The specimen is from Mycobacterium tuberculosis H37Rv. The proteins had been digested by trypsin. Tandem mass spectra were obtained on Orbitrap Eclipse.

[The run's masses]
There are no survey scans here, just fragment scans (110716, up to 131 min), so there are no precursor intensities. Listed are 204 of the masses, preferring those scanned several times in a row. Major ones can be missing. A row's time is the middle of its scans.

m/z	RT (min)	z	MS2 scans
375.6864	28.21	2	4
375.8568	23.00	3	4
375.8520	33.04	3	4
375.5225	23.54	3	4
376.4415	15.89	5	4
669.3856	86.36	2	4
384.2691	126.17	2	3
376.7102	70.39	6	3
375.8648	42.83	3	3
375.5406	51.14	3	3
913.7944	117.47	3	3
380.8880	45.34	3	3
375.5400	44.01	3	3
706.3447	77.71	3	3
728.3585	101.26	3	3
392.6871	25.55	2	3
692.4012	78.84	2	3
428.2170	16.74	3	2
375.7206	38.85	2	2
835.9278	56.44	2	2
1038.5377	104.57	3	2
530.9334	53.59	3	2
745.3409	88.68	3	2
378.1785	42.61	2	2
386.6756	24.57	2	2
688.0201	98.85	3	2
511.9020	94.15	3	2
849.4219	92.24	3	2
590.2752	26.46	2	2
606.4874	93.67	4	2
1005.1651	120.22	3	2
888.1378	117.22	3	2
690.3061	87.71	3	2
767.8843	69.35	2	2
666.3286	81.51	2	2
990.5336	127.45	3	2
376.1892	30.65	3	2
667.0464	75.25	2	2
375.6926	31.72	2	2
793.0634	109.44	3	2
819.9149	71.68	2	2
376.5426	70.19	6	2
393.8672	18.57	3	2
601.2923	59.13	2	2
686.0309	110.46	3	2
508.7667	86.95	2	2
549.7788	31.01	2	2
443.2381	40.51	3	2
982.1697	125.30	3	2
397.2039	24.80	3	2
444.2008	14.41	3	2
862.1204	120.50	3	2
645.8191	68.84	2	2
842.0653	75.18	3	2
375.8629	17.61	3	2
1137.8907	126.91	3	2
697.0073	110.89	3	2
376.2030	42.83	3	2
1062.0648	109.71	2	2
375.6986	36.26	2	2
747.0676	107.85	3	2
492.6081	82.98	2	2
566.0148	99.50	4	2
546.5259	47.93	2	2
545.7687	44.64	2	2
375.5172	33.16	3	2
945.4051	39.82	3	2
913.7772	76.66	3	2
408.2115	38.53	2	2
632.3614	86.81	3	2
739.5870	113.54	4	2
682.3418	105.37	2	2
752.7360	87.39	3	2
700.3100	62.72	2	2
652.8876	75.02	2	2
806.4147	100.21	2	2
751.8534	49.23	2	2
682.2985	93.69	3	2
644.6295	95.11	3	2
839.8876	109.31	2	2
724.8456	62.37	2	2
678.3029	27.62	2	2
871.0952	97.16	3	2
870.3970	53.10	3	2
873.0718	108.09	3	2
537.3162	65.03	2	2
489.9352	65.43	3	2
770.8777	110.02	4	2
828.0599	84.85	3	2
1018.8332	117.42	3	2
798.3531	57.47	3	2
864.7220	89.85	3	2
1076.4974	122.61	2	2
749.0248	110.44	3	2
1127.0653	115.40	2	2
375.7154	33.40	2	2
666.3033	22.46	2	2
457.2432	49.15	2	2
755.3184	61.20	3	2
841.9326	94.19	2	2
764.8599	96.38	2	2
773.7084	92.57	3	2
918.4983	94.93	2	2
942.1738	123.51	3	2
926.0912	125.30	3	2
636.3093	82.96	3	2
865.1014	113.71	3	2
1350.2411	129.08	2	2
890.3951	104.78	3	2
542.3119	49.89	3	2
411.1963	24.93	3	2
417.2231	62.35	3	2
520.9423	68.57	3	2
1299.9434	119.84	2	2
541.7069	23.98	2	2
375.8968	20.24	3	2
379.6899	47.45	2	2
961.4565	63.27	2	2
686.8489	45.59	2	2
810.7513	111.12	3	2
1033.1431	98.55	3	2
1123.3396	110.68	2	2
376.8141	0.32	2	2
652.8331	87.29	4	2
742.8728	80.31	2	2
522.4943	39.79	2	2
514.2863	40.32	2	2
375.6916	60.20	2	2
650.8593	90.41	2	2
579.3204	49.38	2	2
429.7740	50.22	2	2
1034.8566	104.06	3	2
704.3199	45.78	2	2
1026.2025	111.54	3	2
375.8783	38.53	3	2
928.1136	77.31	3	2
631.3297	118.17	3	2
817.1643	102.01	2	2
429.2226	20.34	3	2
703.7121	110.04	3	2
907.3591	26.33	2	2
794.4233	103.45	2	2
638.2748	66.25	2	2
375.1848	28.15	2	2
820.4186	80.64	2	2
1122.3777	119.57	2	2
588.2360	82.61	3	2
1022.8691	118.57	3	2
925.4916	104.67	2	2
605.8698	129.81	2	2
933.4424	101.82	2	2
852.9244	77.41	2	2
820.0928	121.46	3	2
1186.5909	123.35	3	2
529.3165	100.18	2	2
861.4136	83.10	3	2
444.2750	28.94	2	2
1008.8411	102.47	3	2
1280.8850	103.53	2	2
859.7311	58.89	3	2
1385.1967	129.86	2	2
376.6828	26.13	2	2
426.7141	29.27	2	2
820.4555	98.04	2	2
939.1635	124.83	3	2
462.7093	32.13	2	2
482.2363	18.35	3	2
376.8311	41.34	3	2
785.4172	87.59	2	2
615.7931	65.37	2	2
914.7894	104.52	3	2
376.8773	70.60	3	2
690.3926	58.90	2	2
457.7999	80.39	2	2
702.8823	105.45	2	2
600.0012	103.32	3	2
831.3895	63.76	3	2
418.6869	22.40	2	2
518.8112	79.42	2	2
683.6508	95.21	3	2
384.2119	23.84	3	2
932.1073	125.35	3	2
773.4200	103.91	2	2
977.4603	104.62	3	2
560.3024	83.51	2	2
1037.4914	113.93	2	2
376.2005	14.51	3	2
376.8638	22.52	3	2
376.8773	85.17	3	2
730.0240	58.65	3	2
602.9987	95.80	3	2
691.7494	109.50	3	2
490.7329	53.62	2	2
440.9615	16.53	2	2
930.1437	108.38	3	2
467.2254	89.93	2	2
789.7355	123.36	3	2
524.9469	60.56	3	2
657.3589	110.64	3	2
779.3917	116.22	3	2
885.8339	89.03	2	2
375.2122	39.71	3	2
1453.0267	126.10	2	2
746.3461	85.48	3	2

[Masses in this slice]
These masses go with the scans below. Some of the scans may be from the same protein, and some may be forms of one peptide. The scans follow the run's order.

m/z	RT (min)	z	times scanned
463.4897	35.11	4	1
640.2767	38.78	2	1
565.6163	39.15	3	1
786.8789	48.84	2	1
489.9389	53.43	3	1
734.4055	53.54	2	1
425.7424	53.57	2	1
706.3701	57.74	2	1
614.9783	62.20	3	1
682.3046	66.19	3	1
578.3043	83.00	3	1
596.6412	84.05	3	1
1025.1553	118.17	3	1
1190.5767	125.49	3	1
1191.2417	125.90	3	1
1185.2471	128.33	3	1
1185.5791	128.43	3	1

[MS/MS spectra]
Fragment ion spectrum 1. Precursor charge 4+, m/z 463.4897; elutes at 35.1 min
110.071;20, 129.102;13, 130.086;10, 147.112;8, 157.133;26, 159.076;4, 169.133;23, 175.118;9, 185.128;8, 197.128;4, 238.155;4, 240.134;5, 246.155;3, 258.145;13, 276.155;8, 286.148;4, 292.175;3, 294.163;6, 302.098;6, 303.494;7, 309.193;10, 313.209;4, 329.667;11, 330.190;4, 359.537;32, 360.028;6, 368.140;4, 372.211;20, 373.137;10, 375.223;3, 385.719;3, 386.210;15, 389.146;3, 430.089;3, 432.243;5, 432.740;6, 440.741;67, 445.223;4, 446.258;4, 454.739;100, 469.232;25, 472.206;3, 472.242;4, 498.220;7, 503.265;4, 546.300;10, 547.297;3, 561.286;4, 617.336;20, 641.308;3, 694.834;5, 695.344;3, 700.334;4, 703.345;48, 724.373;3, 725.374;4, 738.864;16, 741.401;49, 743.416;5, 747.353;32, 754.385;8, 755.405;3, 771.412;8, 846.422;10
Candidate sequences:
1) RREESLHPVGEDAVEK - 99%
Peak labels: {"110.071": "immonium H", "129.102": "y(1)-H2O", "130.086": "y(1)-NH3", "147.112": "y(1)", "169.133": "PV-CO internal", "197.128": "PV internal", "258.145": "y(2)-H2O", "276.155": "y(2)", "286.148": "b(4)^2+", "302.098": "GED internal", "303.494": "b(7)^3+", "313.209": "b(2)", "329.667": "b(5)^2+", "373.137": "GEDA internal", "375.223": "y(3)", "386.210": "b(6)^2+", "446.258": "y(4)", "454.739": "b(7)^2+", "469.232": "b(12)^3+", "472.242": "y(9)^2+", "498.220": "PVGED internal", "503.265": "b(8)^2+", "561.286": "y(5)", "641.308": "b(5)-NH3", "694.834": "b(12)-NH3^2+", "703.345": "b(12)^2+", "738.864": "b(13)^2+", "743.416": "a(6)", "747.353": "y(7)", "754.385": "b(6)-NH3", "771.412": "b(6)", "846.422": "y(8)"}

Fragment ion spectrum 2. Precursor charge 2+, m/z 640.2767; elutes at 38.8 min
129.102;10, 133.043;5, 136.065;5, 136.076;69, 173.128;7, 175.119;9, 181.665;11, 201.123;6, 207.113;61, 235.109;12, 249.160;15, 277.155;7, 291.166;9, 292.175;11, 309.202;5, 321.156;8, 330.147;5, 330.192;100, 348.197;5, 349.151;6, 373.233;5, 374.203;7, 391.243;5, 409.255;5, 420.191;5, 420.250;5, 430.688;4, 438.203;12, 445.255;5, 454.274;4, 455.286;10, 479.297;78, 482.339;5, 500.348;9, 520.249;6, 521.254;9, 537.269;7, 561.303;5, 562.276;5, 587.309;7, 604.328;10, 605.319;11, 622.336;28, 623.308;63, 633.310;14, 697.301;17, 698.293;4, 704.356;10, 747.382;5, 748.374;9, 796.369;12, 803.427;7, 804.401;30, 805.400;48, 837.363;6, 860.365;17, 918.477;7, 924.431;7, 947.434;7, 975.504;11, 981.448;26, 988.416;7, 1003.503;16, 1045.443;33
Candidate sequences:
1) AYGGAYC[Carbamidomethyl]VM[Oxidation]GSK - 99%
Peak labels: {"129.102": "y(1)-H2O", "133.043": "immonium C(cam)", "136.076": "immonium Y", "207.113": "a(2)", "235.109": "b(2)", "291.166": "y(3)", "321.156": "a(4)", "349.151": "b(4)", "374.203": "y(4)-CH4SO", "420.191": "b(5)", "430.688": "y(7)^2+", "438.203": "y(4)", "520.249": "y(5)-NH3", "537.269": "y(5)", "697.301": "y(6)", "796.369": "y(7)-CH4SO", "860.365": "y(7)", "924.431": "y(9)-CH4SO", "981.448": "y(10)-CH4SO", "988.416": "y(9)", "1045.443": "y(10)"}

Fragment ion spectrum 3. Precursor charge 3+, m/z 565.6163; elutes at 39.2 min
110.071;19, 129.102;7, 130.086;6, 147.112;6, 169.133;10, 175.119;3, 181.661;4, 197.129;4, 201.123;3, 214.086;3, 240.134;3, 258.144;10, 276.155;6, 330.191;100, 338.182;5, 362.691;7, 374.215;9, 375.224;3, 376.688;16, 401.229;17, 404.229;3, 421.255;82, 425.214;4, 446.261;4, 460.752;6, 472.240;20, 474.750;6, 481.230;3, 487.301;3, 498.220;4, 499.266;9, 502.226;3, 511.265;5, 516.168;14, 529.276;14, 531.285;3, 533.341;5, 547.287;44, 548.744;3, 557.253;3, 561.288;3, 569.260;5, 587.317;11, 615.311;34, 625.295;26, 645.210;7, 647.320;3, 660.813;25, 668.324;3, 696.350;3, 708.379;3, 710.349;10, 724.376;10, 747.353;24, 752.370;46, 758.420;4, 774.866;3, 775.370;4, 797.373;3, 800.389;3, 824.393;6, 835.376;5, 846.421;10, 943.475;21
Compared with scan 1, the neutral mass is about 156.10 Da lighter. Shared peaks include that scan's y(1), y(2), y(3), y(4), y(5), y(7), y(8) and y(9)^2+. Shifted by that mass, divided by the ion's charge: scan 1's b(6) to 615.311 (b(5) here), b(7)^2+ to 376.688 (b(6)^2+ here), b(8)^2+ to 425.214 (b(7)^2+ here), b(12)^2+ to 625.295 (b(11)^2+ here), b(13)^2+ to 660.813 (b(12)^2+ here).
Candidate sequences:
1) REESLHPVGEDAVEK - 99%
Peak labels: {"110.071": "immonium H", "129.102": "y(1)-H2O", "130.086": "y(1)-NH3", "147.112": "y(1)", "169.133": "PV-CO internal", "197.129": "PV internal", "201.123": "SL internal", "258.144": "y(2)-H2O", "276.155": "y(2)", "338.182": "SLH internal", "375.224": "y(3)", "376.688": "b(6)^2+", "425.214": "b(7)^2+", "446.261": "y(4)", "472.240": "y(9)^2+", "474.750": "b(8)^2+", "498.220": "PVGED internal", "502.226": "b(4)", "561.288": "y(5)", "569.260": "PVGEDA internal", "587.317": "a(5)", "615.311": "b(5)", "625.295": "b(11)^2+", "660.813": "b(12)^2+", "696.350": "y(13)-H2O^2+", "710.349": "b(13)^2+", "724.376": "a(6)", "747.353": "y(7)", "752.370": "b(6)", "774.866": "b(14)^2+", "775.370": "b(14)^2+ iso1", "846.421": "y(8)", "943.475": "y(9)"}

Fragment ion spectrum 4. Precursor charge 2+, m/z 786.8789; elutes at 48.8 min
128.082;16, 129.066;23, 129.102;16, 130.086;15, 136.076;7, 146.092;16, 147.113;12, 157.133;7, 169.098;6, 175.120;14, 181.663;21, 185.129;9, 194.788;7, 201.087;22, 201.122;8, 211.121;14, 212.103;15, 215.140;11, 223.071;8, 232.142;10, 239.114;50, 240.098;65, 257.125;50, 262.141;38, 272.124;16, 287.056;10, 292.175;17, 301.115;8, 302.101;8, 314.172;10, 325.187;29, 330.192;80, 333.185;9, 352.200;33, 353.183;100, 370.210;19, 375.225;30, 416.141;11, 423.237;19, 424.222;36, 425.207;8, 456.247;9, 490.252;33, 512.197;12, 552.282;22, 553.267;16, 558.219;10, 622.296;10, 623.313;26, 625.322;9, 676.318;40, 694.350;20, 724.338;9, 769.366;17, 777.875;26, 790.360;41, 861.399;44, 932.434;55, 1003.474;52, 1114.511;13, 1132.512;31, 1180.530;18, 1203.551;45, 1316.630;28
Candidate sequences:
1) QQLAEAAANGEDIDK - 99%
Peak labels: {"129.102": "y(1)-H2O", "130.086": "y(1)-NH3", "147.113": "y(1)", "157.133": "LA-CO internal", "185.129": "LA internal", "201.087": "AE internal", "239.114": "b(2)-H2O", "240.098": "b(2)-NH3", "257.125": "b(2)", "262.141": "y(2)", "272.124": "AEA internal", "301.115": "NGE internal", "302.101": "GED internal", "314.172": "LAE internal", "352.200": "b(3)-H2O", "353.183": "b(3)-NH3", "370.210": "b(3)", "375.225": "y(3)", "416.141": "NGED internal", "423.237": "b(4)-H2O", "424.222": "b(4)-NH3", "490.252": "y(4)", "552.282": "b(5)-H2O", "553.267": "b(5)-NH3", "623.313": "b(6)-H2O", "676.318": "y(6)", "694.350": "b(7)-H2O", "777.875": "precursor-H2O^2+", "790.360": "y(7)", "861.399": "y(8)", "932.434": "y(9)", "1003.474": "y(10)", "1114.511": "y(11)-H2O", "1132.512": "y(11)", "1180.530": "b(12)-H2O", "1203.551": "y(12)", "1316.630": "y(13)"}

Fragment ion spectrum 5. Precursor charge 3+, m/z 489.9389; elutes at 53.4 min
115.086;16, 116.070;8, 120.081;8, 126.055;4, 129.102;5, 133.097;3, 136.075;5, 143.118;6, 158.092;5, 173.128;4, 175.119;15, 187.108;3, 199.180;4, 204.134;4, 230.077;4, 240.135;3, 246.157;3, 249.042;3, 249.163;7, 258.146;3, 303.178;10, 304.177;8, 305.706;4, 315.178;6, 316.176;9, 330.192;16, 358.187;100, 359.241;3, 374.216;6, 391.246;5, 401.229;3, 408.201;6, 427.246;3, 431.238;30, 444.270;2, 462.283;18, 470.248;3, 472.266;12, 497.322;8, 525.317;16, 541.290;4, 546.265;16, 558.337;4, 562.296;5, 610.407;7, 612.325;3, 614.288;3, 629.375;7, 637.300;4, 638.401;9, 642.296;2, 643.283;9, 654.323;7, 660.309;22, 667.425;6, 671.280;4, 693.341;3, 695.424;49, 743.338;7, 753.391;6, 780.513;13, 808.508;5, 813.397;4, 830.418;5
Candidate sequences:
1) TGRPLIGINDGAGAR - 99%
Peak labels: {"158.092": "b(3)^2+", "175.119": "y(1)", "246.157": "y(2)", "303.178": "y(3)", "315.178": "b(3)", "374.216": "y(4)", "431.238": "y(5)", "497.322": "a(5)", "525.317": "b(5)", "546.265": "y(6)", "610.407": "a(6)", "638.401": "b(6)", "642.296": "y(7)-H2O", "643.283": "y(7)-NH3", "660.309": "y(7)", "667.425": "a(7)", "695.424": "b(7)", "780.513": "a(8)", "808.508": "b(8)", "830.418": "y(9)"}
Apparently also in the isolation window: RVDQDELAAASHR, 3+, precursor 489.92. Ions: y(4) 470.248, y(5) 541.290, y(6) 612.325, b(5) 614.288, b(6) 743.338

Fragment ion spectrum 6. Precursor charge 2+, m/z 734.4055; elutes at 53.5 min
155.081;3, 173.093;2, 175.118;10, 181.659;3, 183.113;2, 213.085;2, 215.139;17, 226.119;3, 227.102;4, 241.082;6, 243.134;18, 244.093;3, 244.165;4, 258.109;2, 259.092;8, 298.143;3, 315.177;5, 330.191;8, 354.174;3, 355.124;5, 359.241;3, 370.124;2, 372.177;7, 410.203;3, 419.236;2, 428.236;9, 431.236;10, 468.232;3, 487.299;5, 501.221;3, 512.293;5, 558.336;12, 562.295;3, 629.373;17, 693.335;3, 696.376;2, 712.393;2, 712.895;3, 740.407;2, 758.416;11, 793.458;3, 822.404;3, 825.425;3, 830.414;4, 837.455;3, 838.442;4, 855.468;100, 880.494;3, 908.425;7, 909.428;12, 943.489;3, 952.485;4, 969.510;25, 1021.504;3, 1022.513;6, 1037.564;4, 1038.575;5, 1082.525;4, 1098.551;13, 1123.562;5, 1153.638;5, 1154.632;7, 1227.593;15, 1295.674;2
Same neutral mass as scan 5, at another charge and at about the same time. Recurring here: that scan's b(3), y(1), y(5) and y(9).
Candidate sequences:
1) TGRPLIGINDGAGAR - 90%
Peak labels: {"175.118": "y(1)", "315.177": "b(3)", "431.236": "y(5)", "830.414": "y(9)", "943.489": "y(10)", "1037.564": "b(10)", "1038.575": "y(11)-H2O", "1153.638": "y(12)", "1154.632": "y(12) iso1"}
Apparently also in the isolation window: ATATTISQMSASAAR, 2+, precursor 733.87. Ions: b(2) 173.093, y(6) 562.295, y(7) 693.335, y(9) 908.425, y(10) 1021.504

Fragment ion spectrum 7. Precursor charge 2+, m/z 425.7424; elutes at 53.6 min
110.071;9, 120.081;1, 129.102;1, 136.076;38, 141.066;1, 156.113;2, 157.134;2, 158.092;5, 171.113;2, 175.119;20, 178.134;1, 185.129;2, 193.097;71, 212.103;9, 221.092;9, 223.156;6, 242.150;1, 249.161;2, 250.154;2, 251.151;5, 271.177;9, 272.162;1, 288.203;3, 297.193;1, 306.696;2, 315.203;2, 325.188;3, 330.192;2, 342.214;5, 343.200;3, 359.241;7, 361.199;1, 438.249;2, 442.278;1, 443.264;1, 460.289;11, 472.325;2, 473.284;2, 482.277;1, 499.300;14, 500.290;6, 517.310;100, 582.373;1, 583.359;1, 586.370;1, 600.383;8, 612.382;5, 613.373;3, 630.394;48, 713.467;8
Candidate sequences:
1) GYIGTALR - 99%
Peak labels: {"136.076": "immonium Y", "157.134": "AL-CO internal", "158.092": "y(1)-NH3", "171.113": "IG internal", "175.119": "y(1)", "185.129": "AL internal", "193.097": "a(2)", "221.092": "b(2)", "250.154": "y(5)-H2O^2+", "271.177": "y(2)-NH3", "272.162": "IGT internal", "288.203": "y(2)", "306.696": "y(6)-H2O^2+", "342.214": "y(3)-NH3", "343.200": "IGTA internal", "359.241": "y(3)", "442.278": "y(4)-H2O", "443.264": "y(4)-NH3", "460.289": "y(4)", "499.300": "y(5)-H2O", "517.310": "y(5)", "612.382": "y(6)-H2O", "613.373": "y(6)-NH3", "630.394": "y(6)"}

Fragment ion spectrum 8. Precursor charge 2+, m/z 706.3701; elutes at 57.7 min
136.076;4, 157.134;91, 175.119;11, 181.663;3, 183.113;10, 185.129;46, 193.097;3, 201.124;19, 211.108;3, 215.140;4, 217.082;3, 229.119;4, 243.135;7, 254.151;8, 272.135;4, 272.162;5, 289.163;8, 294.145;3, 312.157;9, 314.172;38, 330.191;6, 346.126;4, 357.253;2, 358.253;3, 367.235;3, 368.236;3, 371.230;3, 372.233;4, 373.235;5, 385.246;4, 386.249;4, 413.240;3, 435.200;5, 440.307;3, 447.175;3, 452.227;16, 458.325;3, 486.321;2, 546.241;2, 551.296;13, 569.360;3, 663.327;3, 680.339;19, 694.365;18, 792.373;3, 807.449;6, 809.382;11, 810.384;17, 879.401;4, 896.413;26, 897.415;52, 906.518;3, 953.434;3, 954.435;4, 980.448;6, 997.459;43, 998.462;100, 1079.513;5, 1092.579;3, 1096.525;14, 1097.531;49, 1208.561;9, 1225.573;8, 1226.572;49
Candidate sequences:
1) GYVDAVIPPSHTR - 90%
Peak labels: {"136.076": "immonium Y", "175.119": "y(1)", "193.097": "a(2)", "694.365": "y(6)", "807.449": "y(7)", "906.518": "y(8)", "1092.579": "y(10)"}
Apparently also in the isolation window: AIEVTSEEVYNR, 2+, precursor 705.35. Ions: b(2) 185.129, y(2) 289.163, b(3) 314.172, b(4) 413.240, y(3) 452.227, y(4) 551.296, y(5) 680.339, y(6) 809.382, y(7) 896.413, y(8) 997.459, y(9) 1096.525, y(10) 1225.573

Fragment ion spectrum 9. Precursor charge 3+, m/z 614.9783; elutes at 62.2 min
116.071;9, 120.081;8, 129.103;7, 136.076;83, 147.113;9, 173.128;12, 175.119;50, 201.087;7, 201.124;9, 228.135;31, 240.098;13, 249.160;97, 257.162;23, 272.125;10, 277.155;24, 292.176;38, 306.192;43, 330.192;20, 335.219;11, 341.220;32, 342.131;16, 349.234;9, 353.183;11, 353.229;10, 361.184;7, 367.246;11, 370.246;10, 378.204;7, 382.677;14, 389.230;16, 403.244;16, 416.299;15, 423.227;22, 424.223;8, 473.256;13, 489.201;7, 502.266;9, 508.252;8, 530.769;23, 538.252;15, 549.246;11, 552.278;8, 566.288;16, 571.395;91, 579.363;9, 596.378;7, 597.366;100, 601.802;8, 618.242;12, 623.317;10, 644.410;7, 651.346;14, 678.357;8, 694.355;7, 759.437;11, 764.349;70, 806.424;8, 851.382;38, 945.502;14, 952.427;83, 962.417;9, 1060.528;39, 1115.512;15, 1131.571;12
Candidate sequences:
1) QQLAEAAAN[Deamidated]GEDIDKLR - 99%
Peak labels: {"175.119": "y(1)", "240.098": "b(2)-NH3", "257.162": "y(4)-H2O^2+", "272.125": "AEA internal", "353.183": "b(3)-NH3", "416.299": "y(3)", "424.223": "b(4)-NH3", "473.256": "y(8)^2+", "530.769": "y(9)^2+", "552.278": "b(5)-H2O", "566.288": "y(10)^2+", "601.802": "y(11)^2+", "623.317": "b(6)-H2O", "644.410": "y(5)", "694.355": "b(7)-H2O", "759.437": "y(6)", "945.502": "y(8)", "1060.528": "y(9)", "1131.571": "y(10)"}

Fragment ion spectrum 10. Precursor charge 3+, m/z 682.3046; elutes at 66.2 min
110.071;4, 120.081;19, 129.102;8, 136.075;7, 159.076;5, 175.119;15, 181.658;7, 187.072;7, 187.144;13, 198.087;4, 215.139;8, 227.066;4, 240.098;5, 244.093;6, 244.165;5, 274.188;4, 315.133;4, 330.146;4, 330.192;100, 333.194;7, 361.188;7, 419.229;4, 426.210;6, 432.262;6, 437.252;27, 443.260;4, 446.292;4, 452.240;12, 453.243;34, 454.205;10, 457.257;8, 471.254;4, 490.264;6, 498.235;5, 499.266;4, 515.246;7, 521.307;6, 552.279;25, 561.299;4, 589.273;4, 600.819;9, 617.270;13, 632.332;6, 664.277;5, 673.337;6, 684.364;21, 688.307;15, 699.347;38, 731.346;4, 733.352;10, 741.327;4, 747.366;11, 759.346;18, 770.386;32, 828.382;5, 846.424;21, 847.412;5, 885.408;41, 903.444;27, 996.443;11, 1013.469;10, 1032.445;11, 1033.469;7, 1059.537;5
Candidate sequences:
1) SGTAHYAASGEQDAFDYVR - 99%
Peak labels: {"110.071": "immonium H", "120.081": "immonium F", "136.075": "immonium Y", "159.076": "GT internal", "175.119": "y(1)", "187.072": "GE internal", "244.093": "QD internal", "274.188": "y(2)", "315.133": "GEQ internal", "426.210": "a(5)", "437.252": "y(3)", "454.205": "b(5)", "498.235": "y(8)-H2O^2+", "552.279": "y(4)", "589.273": "a(6)", "617.270": "b(6)", "688.307": "b(7)", "699.347": "y(5)", "731.346": "a(8)", "741.327": "b(8)-H2O", "759.346": "b(8)", "770.386": "y(6)", "885.408": "y(7)", "996.443": "y(8)-NH3", "1013.469": "y(8)", "1032.445": "b(11)"}

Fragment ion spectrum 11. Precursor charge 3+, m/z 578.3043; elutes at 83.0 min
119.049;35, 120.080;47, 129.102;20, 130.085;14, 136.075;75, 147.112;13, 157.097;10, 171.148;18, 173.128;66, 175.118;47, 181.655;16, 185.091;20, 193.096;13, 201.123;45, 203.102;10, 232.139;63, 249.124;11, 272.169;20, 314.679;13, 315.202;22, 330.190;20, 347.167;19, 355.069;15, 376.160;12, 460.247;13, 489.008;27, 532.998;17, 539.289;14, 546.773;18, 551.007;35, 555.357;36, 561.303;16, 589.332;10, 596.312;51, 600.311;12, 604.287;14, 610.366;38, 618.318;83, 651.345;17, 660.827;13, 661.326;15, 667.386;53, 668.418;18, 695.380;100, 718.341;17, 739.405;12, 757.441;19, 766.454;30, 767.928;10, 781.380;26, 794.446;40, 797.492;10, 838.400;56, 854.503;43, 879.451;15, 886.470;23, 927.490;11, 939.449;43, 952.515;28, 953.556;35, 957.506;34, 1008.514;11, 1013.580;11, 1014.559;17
Candidate sequences:
1) RPLGDGVVTGYGTIDGR - 99%
Peak labels: {"136.075": "immonium Y", "175.118": "y(1)", "232.139": "y(2)", "347.167": "y(3)", "460.247": "y(4)", "539.289": "b(5)", "596.312": "b(6)", "600.311": "y(6)-H2O", "618.318": "y(6)", "667.386": "a(7)", "695.380": "b(7)", "766.454": "a(8)", "781.380": "y(7)", "794.446": "b(8)", "838.400": "y(8)", "939.449": "y(9)", "952.515": "b(10)"}

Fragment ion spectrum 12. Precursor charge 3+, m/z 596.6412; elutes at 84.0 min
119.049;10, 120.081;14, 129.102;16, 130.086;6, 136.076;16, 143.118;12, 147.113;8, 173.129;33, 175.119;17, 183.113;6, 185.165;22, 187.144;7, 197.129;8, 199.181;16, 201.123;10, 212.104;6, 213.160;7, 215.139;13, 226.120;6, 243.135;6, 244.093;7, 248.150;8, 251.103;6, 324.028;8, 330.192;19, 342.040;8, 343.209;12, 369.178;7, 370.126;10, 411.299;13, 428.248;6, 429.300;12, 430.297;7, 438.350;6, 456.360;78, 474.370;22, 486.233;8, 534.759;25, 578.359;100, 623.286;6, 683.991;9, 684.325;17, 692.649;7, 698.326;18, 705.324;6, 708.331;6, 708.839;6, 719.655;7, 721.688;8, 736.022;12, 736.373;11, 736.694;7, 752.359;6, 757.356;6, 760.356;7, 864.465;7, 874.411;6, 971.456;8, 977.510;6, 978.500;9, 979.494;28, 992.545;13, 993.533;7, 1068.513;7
Candidate sequences:
1) ELLSYLPPNNSTDAPR isolated at M+1 - 85%
2) another sequence or form - 15%
Peak labels: {"136.076": "immonium Y", "175.119": "y(1)", "215.139": "a(2)", "243.135": "b(2)", "343.209": "y(3)", "486.233": "y(9)^2+", "534.759": "y(10)^2+", "760.356": "y(7)", "874.411": "y(8)", "971.456": "y(9)", "1068.513": "y(10)"}

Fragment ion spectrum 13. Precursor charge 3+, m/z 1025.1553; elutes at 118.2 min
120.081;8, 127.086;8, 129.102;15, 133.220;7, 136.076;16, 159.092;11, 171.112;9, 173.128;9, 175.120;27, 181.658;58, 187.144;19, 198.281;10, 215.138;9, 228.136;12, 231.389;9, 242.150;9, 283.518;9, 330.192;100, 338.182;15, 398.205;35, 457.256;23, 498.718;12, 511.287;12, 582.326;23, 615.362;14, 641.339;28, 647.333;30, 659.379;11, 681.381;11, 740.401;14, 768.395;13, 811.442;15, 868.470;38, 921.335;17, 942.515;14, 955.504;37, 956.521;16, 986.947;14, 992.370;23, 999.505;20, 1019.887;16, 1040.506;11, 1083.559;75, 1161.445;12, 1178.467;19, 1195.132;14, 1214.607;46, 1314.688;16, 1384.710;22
Candidate sequences:
1) DM[Oxidation]GC[Carbamidomethyl]DVNLAWPTAQIAVMGASGAVGFVYR isolated at M+1 - 90%
Peak labels: {"120.081": "immonium F", "136.076": "immonium Y", "159.092": "immonium W", "171.112": "AV internal", "175.120": "y(1)", "228.136": "NL internal", "242.150": "QI internal", "338.182": "y(2)", "398.205": "PTAQ internal", "511.287": "PTAQI internal", "582.326": "PTAQIA internal", "641.339": "y(5)", "740.401": "y(6)", "811.442": "y(7)", "868.470": "y(8)", "921.335": "b(8)", "955.504": "y(9)", "992.370": "b(9)", "1083.559": "y(11)", "1161.445": "b(10)-NH3", "1178.467": "b(10)", "1214.607": "y(12)", "1384.710": "y(14)"}

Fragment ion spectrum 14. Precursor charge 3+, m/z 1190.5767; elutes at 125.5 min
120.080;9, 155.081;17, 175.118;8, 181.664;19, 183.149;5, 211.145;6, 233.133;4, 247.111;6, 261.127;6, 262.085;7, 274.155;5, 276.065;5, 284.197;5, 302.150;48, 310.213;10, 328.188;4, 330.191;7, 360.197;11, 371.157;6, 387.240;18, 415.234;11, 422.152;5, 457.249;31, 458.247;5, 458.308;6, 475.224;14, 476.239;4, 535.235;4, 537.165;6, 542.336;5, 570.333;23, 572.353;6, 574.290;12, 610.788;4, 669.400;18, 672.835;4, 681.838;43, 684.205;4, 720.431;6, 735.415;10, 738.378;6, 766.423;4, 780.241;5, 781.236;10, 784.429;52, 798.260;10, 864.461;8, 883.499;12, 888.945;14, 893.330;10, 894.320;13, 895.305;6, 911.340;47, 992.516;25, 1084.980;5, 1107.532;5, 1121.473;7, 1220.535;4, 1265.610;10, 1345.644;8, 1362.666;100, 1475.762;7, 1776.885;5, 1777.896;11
Candidate sequences:
1) TC[Carbamidomethyl]DC[Carbamidomethyl]FNIPIVM[Oxidation]LVDVPGFLPGTDQEYNGIIR - 99%
Peak labels: {"120.080": "immonium F", "155.081": "PG internal", "175.118": "y(1)", "183.149": "IP-CO internal", "211.145": "IP internal", "233.133": "M[Oxidation]L-CO internal", "247.111": "VM[Oxidation] internal", "261.127": "M[Oxidation]L internal", "262.085": "b(2)", "276.065": "C[Carbamidomethyl]D internal", "284.197": "GII internal", "302.150": "PGF internal", "310.213": "PIV internal", "328.188": "LVD internal", "360.197": "IVM[Oxidation] internal", "371.157": "PGTD internal", "415.234": "PGFL internal", "422.152": "C[Carbamidomethyl]FN internal", "457.249": "PIVM[Oxidation] internal", "458.308": "y(4)", "475.224": "M[Oxidation]LVD internal", "535.235": "C[Carbamidomethyl]FNI internal", "570.333": "PIVM[Oxidation]L internal", "572.353": "y(5)", "669.400": "PIVM[Oxidation]LV internal", "672.835": "y(12)-H2O^2+", "681.838": "y(12)^2+", "684.205": "b(5)", "735.415": "y(6)", "738.378": "y(13)^2+", "780.241": "b(6)-H2O", "781.236": "b(6)-NH3", "798.260": "b(6)", "864.461": "y(7)", "888.945": "y(16)^2+", "893.330": "b(7)-H2O", "894.320": "b(7)-NH3", "911.340": "b(7)", "992.516": "y(8)", "1107.532": "y(9)", "1121.473": "b(9)", "1220.535": "b(10)", "1265.610": "y(11)", "1345.644": "y(12)-NH3", "1362.666": "y(12)", "1475.762": "y(13)", "1776.885": "y(16)"}

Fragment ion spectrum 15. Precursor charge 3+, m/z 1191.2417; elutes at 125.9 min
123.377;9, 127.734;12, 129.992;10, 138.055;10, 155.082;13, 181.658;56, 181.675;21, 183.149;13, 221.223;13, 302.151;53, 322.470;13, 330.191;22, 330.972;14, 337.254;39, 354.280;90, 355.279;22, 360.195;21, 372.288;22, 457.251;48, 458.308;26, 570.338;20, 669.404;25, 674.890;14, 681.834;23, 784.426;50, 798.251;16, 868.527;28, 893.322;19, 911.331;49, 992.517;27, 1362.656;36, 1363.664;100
Candidate sequences:
1) TC[Carbamidomethyl]DC[Carbamidomethyl]FNIPIVM[Oxidation]LVDVPGFLPGTDQEYNGIIR isolated at M+2 - 55%
2) another sequence or form - 45%
Peak labels: {"302.151": "PGF internal", "360.195": "IVM[Oxidation] internal", "458.308": "y(4)", "681.834": "y(12)^2+", "798.251": "b(6)", "893.322": "b(7)-H2O", "911.331": "b(7)", "992.517": "y(8)", "1362.656": "y(12)", "1363.664": "y(12) iso1"}

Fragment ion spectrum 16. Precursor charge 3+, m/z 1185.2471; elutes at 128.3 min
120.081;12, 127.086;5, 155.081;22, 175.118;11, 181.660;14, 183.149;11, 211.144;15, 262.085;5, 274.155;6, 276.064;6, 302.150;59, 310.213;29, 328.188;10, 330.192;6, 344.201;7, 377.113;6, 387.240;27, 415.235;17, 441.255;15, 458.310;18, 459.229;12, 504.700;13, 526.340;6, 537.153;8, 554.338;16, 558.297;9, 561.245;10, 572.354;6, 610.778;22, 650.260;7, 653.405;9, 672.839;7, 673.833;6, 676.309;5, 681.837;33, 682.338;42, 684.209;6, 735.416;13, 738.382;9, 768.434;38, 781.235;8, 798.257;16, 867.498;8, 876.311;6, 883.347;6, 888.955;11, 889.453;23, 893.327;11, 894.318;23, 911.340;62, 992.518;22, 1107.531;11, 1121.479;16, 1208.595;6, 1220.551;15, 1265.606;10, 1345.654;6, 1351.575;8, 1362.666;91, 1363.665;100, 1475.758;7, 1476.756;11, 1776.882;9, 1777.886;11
Relative to scan 14, the neutral mass is about 15.99 Da lighter. Shared peaks include scan 14's y(9), y(11), y(12), y(12)^2+, y(13), y(13)^2+, y(16) and y(16)^2+.
Candidate sequences:
1) TC[Carbamidomethyl]DC[Carbamidomethyl]FNIPIVMLVDVPGFLPGTDQEYNGIIR - 99%
Peak labels: {"120.081": "immonium F", "127.086": "PG-CO internal", "155.081": "PG internal", "175.118": "y(1)", "183.149": "IP-CO internal", "211.144": "IP internal", "262.085": "b(2)", "276.064": "C[Carbamidomethyl]D internal", "302.150": "PGF internal", "310.213": "PIV internal", "328.188": "LVD internal", "344.201": "IVM internal", "377.113": "b(3)", "415.235": "PGFL internal", "441.255": "PIVM internal", "458.310": "y(4)", "459.229": "MLVD internal", "537.153": "b(4)", "554.338": "PIVML internal", "572.354": "y(5)", "653.405": "PIVMLV internal", "672.839": "y(12)-H2O^2+", "681.837": "y(12)^2+", "682.338": "y(12)^2+ iso1", "684.209": "b(5)", "735.416": "y(6)", "738.382": "y(13)^2+", "781.235": "b(6)-NH3", "798.257": "b(6)", "883.347": "a(7)", "888.955": "y(16)^2+", "889.453": "y(16)^2+ iso1", "893.327": "b(7)-H2O", "894.318": "b(7)-NH3", "911.340": "b(7)", "992.518": "y(8)", "1107.531": "y(9)", "1121.479": "b(9)", "1208.595": "y(10)", "1220.551": "b(10)", "1265.606": "y(11)", "1345.654": "y(12)-NH3", "1351.575": "b(11)", "1362.666": "y(12)", "1363.665": "y(12) iso1", "1475.758": "y(13)", "1476.756": "y(13) iso1", "1776.882": "y(16)", "1777.886": "y(16) iso1"}

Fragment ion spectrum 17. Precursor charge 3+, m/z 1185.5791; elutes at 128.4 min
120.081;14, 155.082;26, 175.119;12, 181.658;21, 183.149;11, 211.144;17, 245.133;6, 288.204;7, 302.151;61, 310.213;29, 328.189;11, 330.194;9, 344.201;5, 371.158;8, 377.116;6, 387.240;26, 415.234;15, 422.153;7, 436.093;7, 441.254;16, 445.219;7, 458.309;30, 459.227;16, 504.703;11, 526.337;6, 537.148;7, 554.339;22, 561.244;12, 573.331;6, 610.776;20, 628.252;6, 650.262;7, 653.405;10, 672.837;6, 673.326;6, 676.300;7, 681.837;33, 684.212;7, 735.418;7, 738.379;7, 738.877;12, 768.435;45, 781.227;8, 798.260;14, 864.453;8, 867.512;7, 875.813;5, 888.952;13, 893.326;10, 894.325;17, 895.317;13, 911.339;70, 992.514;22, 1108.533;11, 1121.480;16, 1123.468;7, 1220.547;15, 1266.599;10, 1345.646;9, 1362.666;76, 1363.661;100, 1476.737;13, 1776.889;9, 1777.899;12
Candidate sequences:
1) TC[Carbamidomethyl]DC[Carbamidomethyl]FNIPIVMLVDVPGFLPGTDQEYNGIIR isolated at M+1 - 99%
Peak labels: {"120.081": "immonium F", "155.082": "PG internal", "175.119": "y(1)", "183.149": "IP-CO internal", "211.144": "IP internal", "245.133": "ML internal", "288.204": "y(2)", "302.151": "PGF internal", "310.213": "PIV internal", "328.189": "LVD internal", "344.201": "IVM internal", "371.158": "PGTD internal", "377.116": "b(3)", "415.234": "PGFL internal", "422.153": "C[Carbamidomethyl]FN internal", "436.093": "C[Carbamidomethyl]DC[Carbamidomethyl] internal", "441.254": "PIVM internal", "458.309": "y(4)", "459.227": "MLVD internal", "537.148": "b(4)", "554.339": "PIVML internal", "653.405": "PIVMLV internal", "672.837": "y(12)-H2O^2+", "673.326": "y(12)-NH3^2+", "681.837": "y(12)^2+", "684.212": "b(5)", "735.418": "y(6)", "738.379": "y(13)^2+", "738.877": "y(13)^2+ iso1", "781.227": "b(6)-NH3", "798.260": "b(6)", "864.453": "y(7)", "888.952": "y(16)^2+", "893.326": "b(7)-H2O", "894.325": "b(7)-H2O iso1", "911.339": "b(7)", "992.514": "y(8)", "1121.480": "b(9)", "1220.547": "b(10)", "1345.646": "y(12)-NH3", "1362.666": "y(12)", "1363.661": "y(12) iso1", "1776.889": "y(16)", "1777.899": "y(16) iso1"}

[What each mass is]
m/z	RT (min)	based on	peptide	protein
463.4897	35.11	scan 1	RREESLHPVGEDAVEK	accD5
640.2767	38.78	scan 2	AYGGAYC[Carbamidomethyl]VM[Oxidation]GSK	accD5
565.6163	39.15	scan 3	REESLHPVGEDAVEK	accD5
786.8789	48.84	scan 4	QQLAEAAANGEDIDK	accD5
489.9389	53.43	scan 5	TGRPLIGINDGAGAR	accD5
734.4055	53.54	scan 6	TGRPLIGINDGAGAR	accD5
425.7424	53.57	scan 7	GYIGTALR	accD5
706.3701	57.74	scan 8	GYVDAVIPPSHTR	accD5
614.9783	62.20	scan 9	QQLAEAAAN[Deamidated]GEDIDKLR	accD5
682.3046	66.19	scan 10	SGTAHYAASGEQDAFDYVR	accD5
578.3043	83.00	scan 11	RPLGDGVVTGYGTIDGR	accD5
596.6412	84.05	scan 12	ELLSYLPPNNSTDAPR isolated at M+1	accD5
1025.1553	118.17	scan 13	DM[Oxidation]GC[Carbamidomethyl]DVNLAWPTAQIAVMGASGAVGFVYR isolated at M+1	accD5
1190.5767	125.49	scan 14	TC[Carbamidomethyl]DC[Carbamidomethyl]FNIPIVM[Oxidation]LVDVPGFLPGTDQEYNGIIR	accD5
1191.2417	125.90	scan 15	TC[Carbamidomethyl]DC[Carbamidomethyl]FNIPIVM[Oxidation]LVDVPGFLPGTDQEYNGIIR isolated at M+2 (uncertain)	accD5, if the peptide is right
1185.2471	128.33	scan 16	TC[Carbamidomethyl]DC[Carbamidomethyl]FNIPIVMLVDVPGFLPGTDQEYNGIIR	accD5
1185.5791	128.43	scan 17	TC[Carbamidomethyl]DC[Carbamidomethyl]FNIPIVMLVDVPGFLPGTDQEYNGIIR isolated at M+1	accD5

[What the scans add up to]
- Scans 1, 2, 3, 4, 5, 6, 7, 8, 9, 10, 11, 12, 13, 14, 16 and 17: 13 peptides of Biotin-dependent acetyl-/propionyl-coenzyme A carboxylase beta5 subunit (accD5, P9WQH7). These scans cover residues 35-50, 92-108, 142-156, 245-279, 377-407, 431-488 and 509-529 of its 548 residues. Scan 15 may belong here too.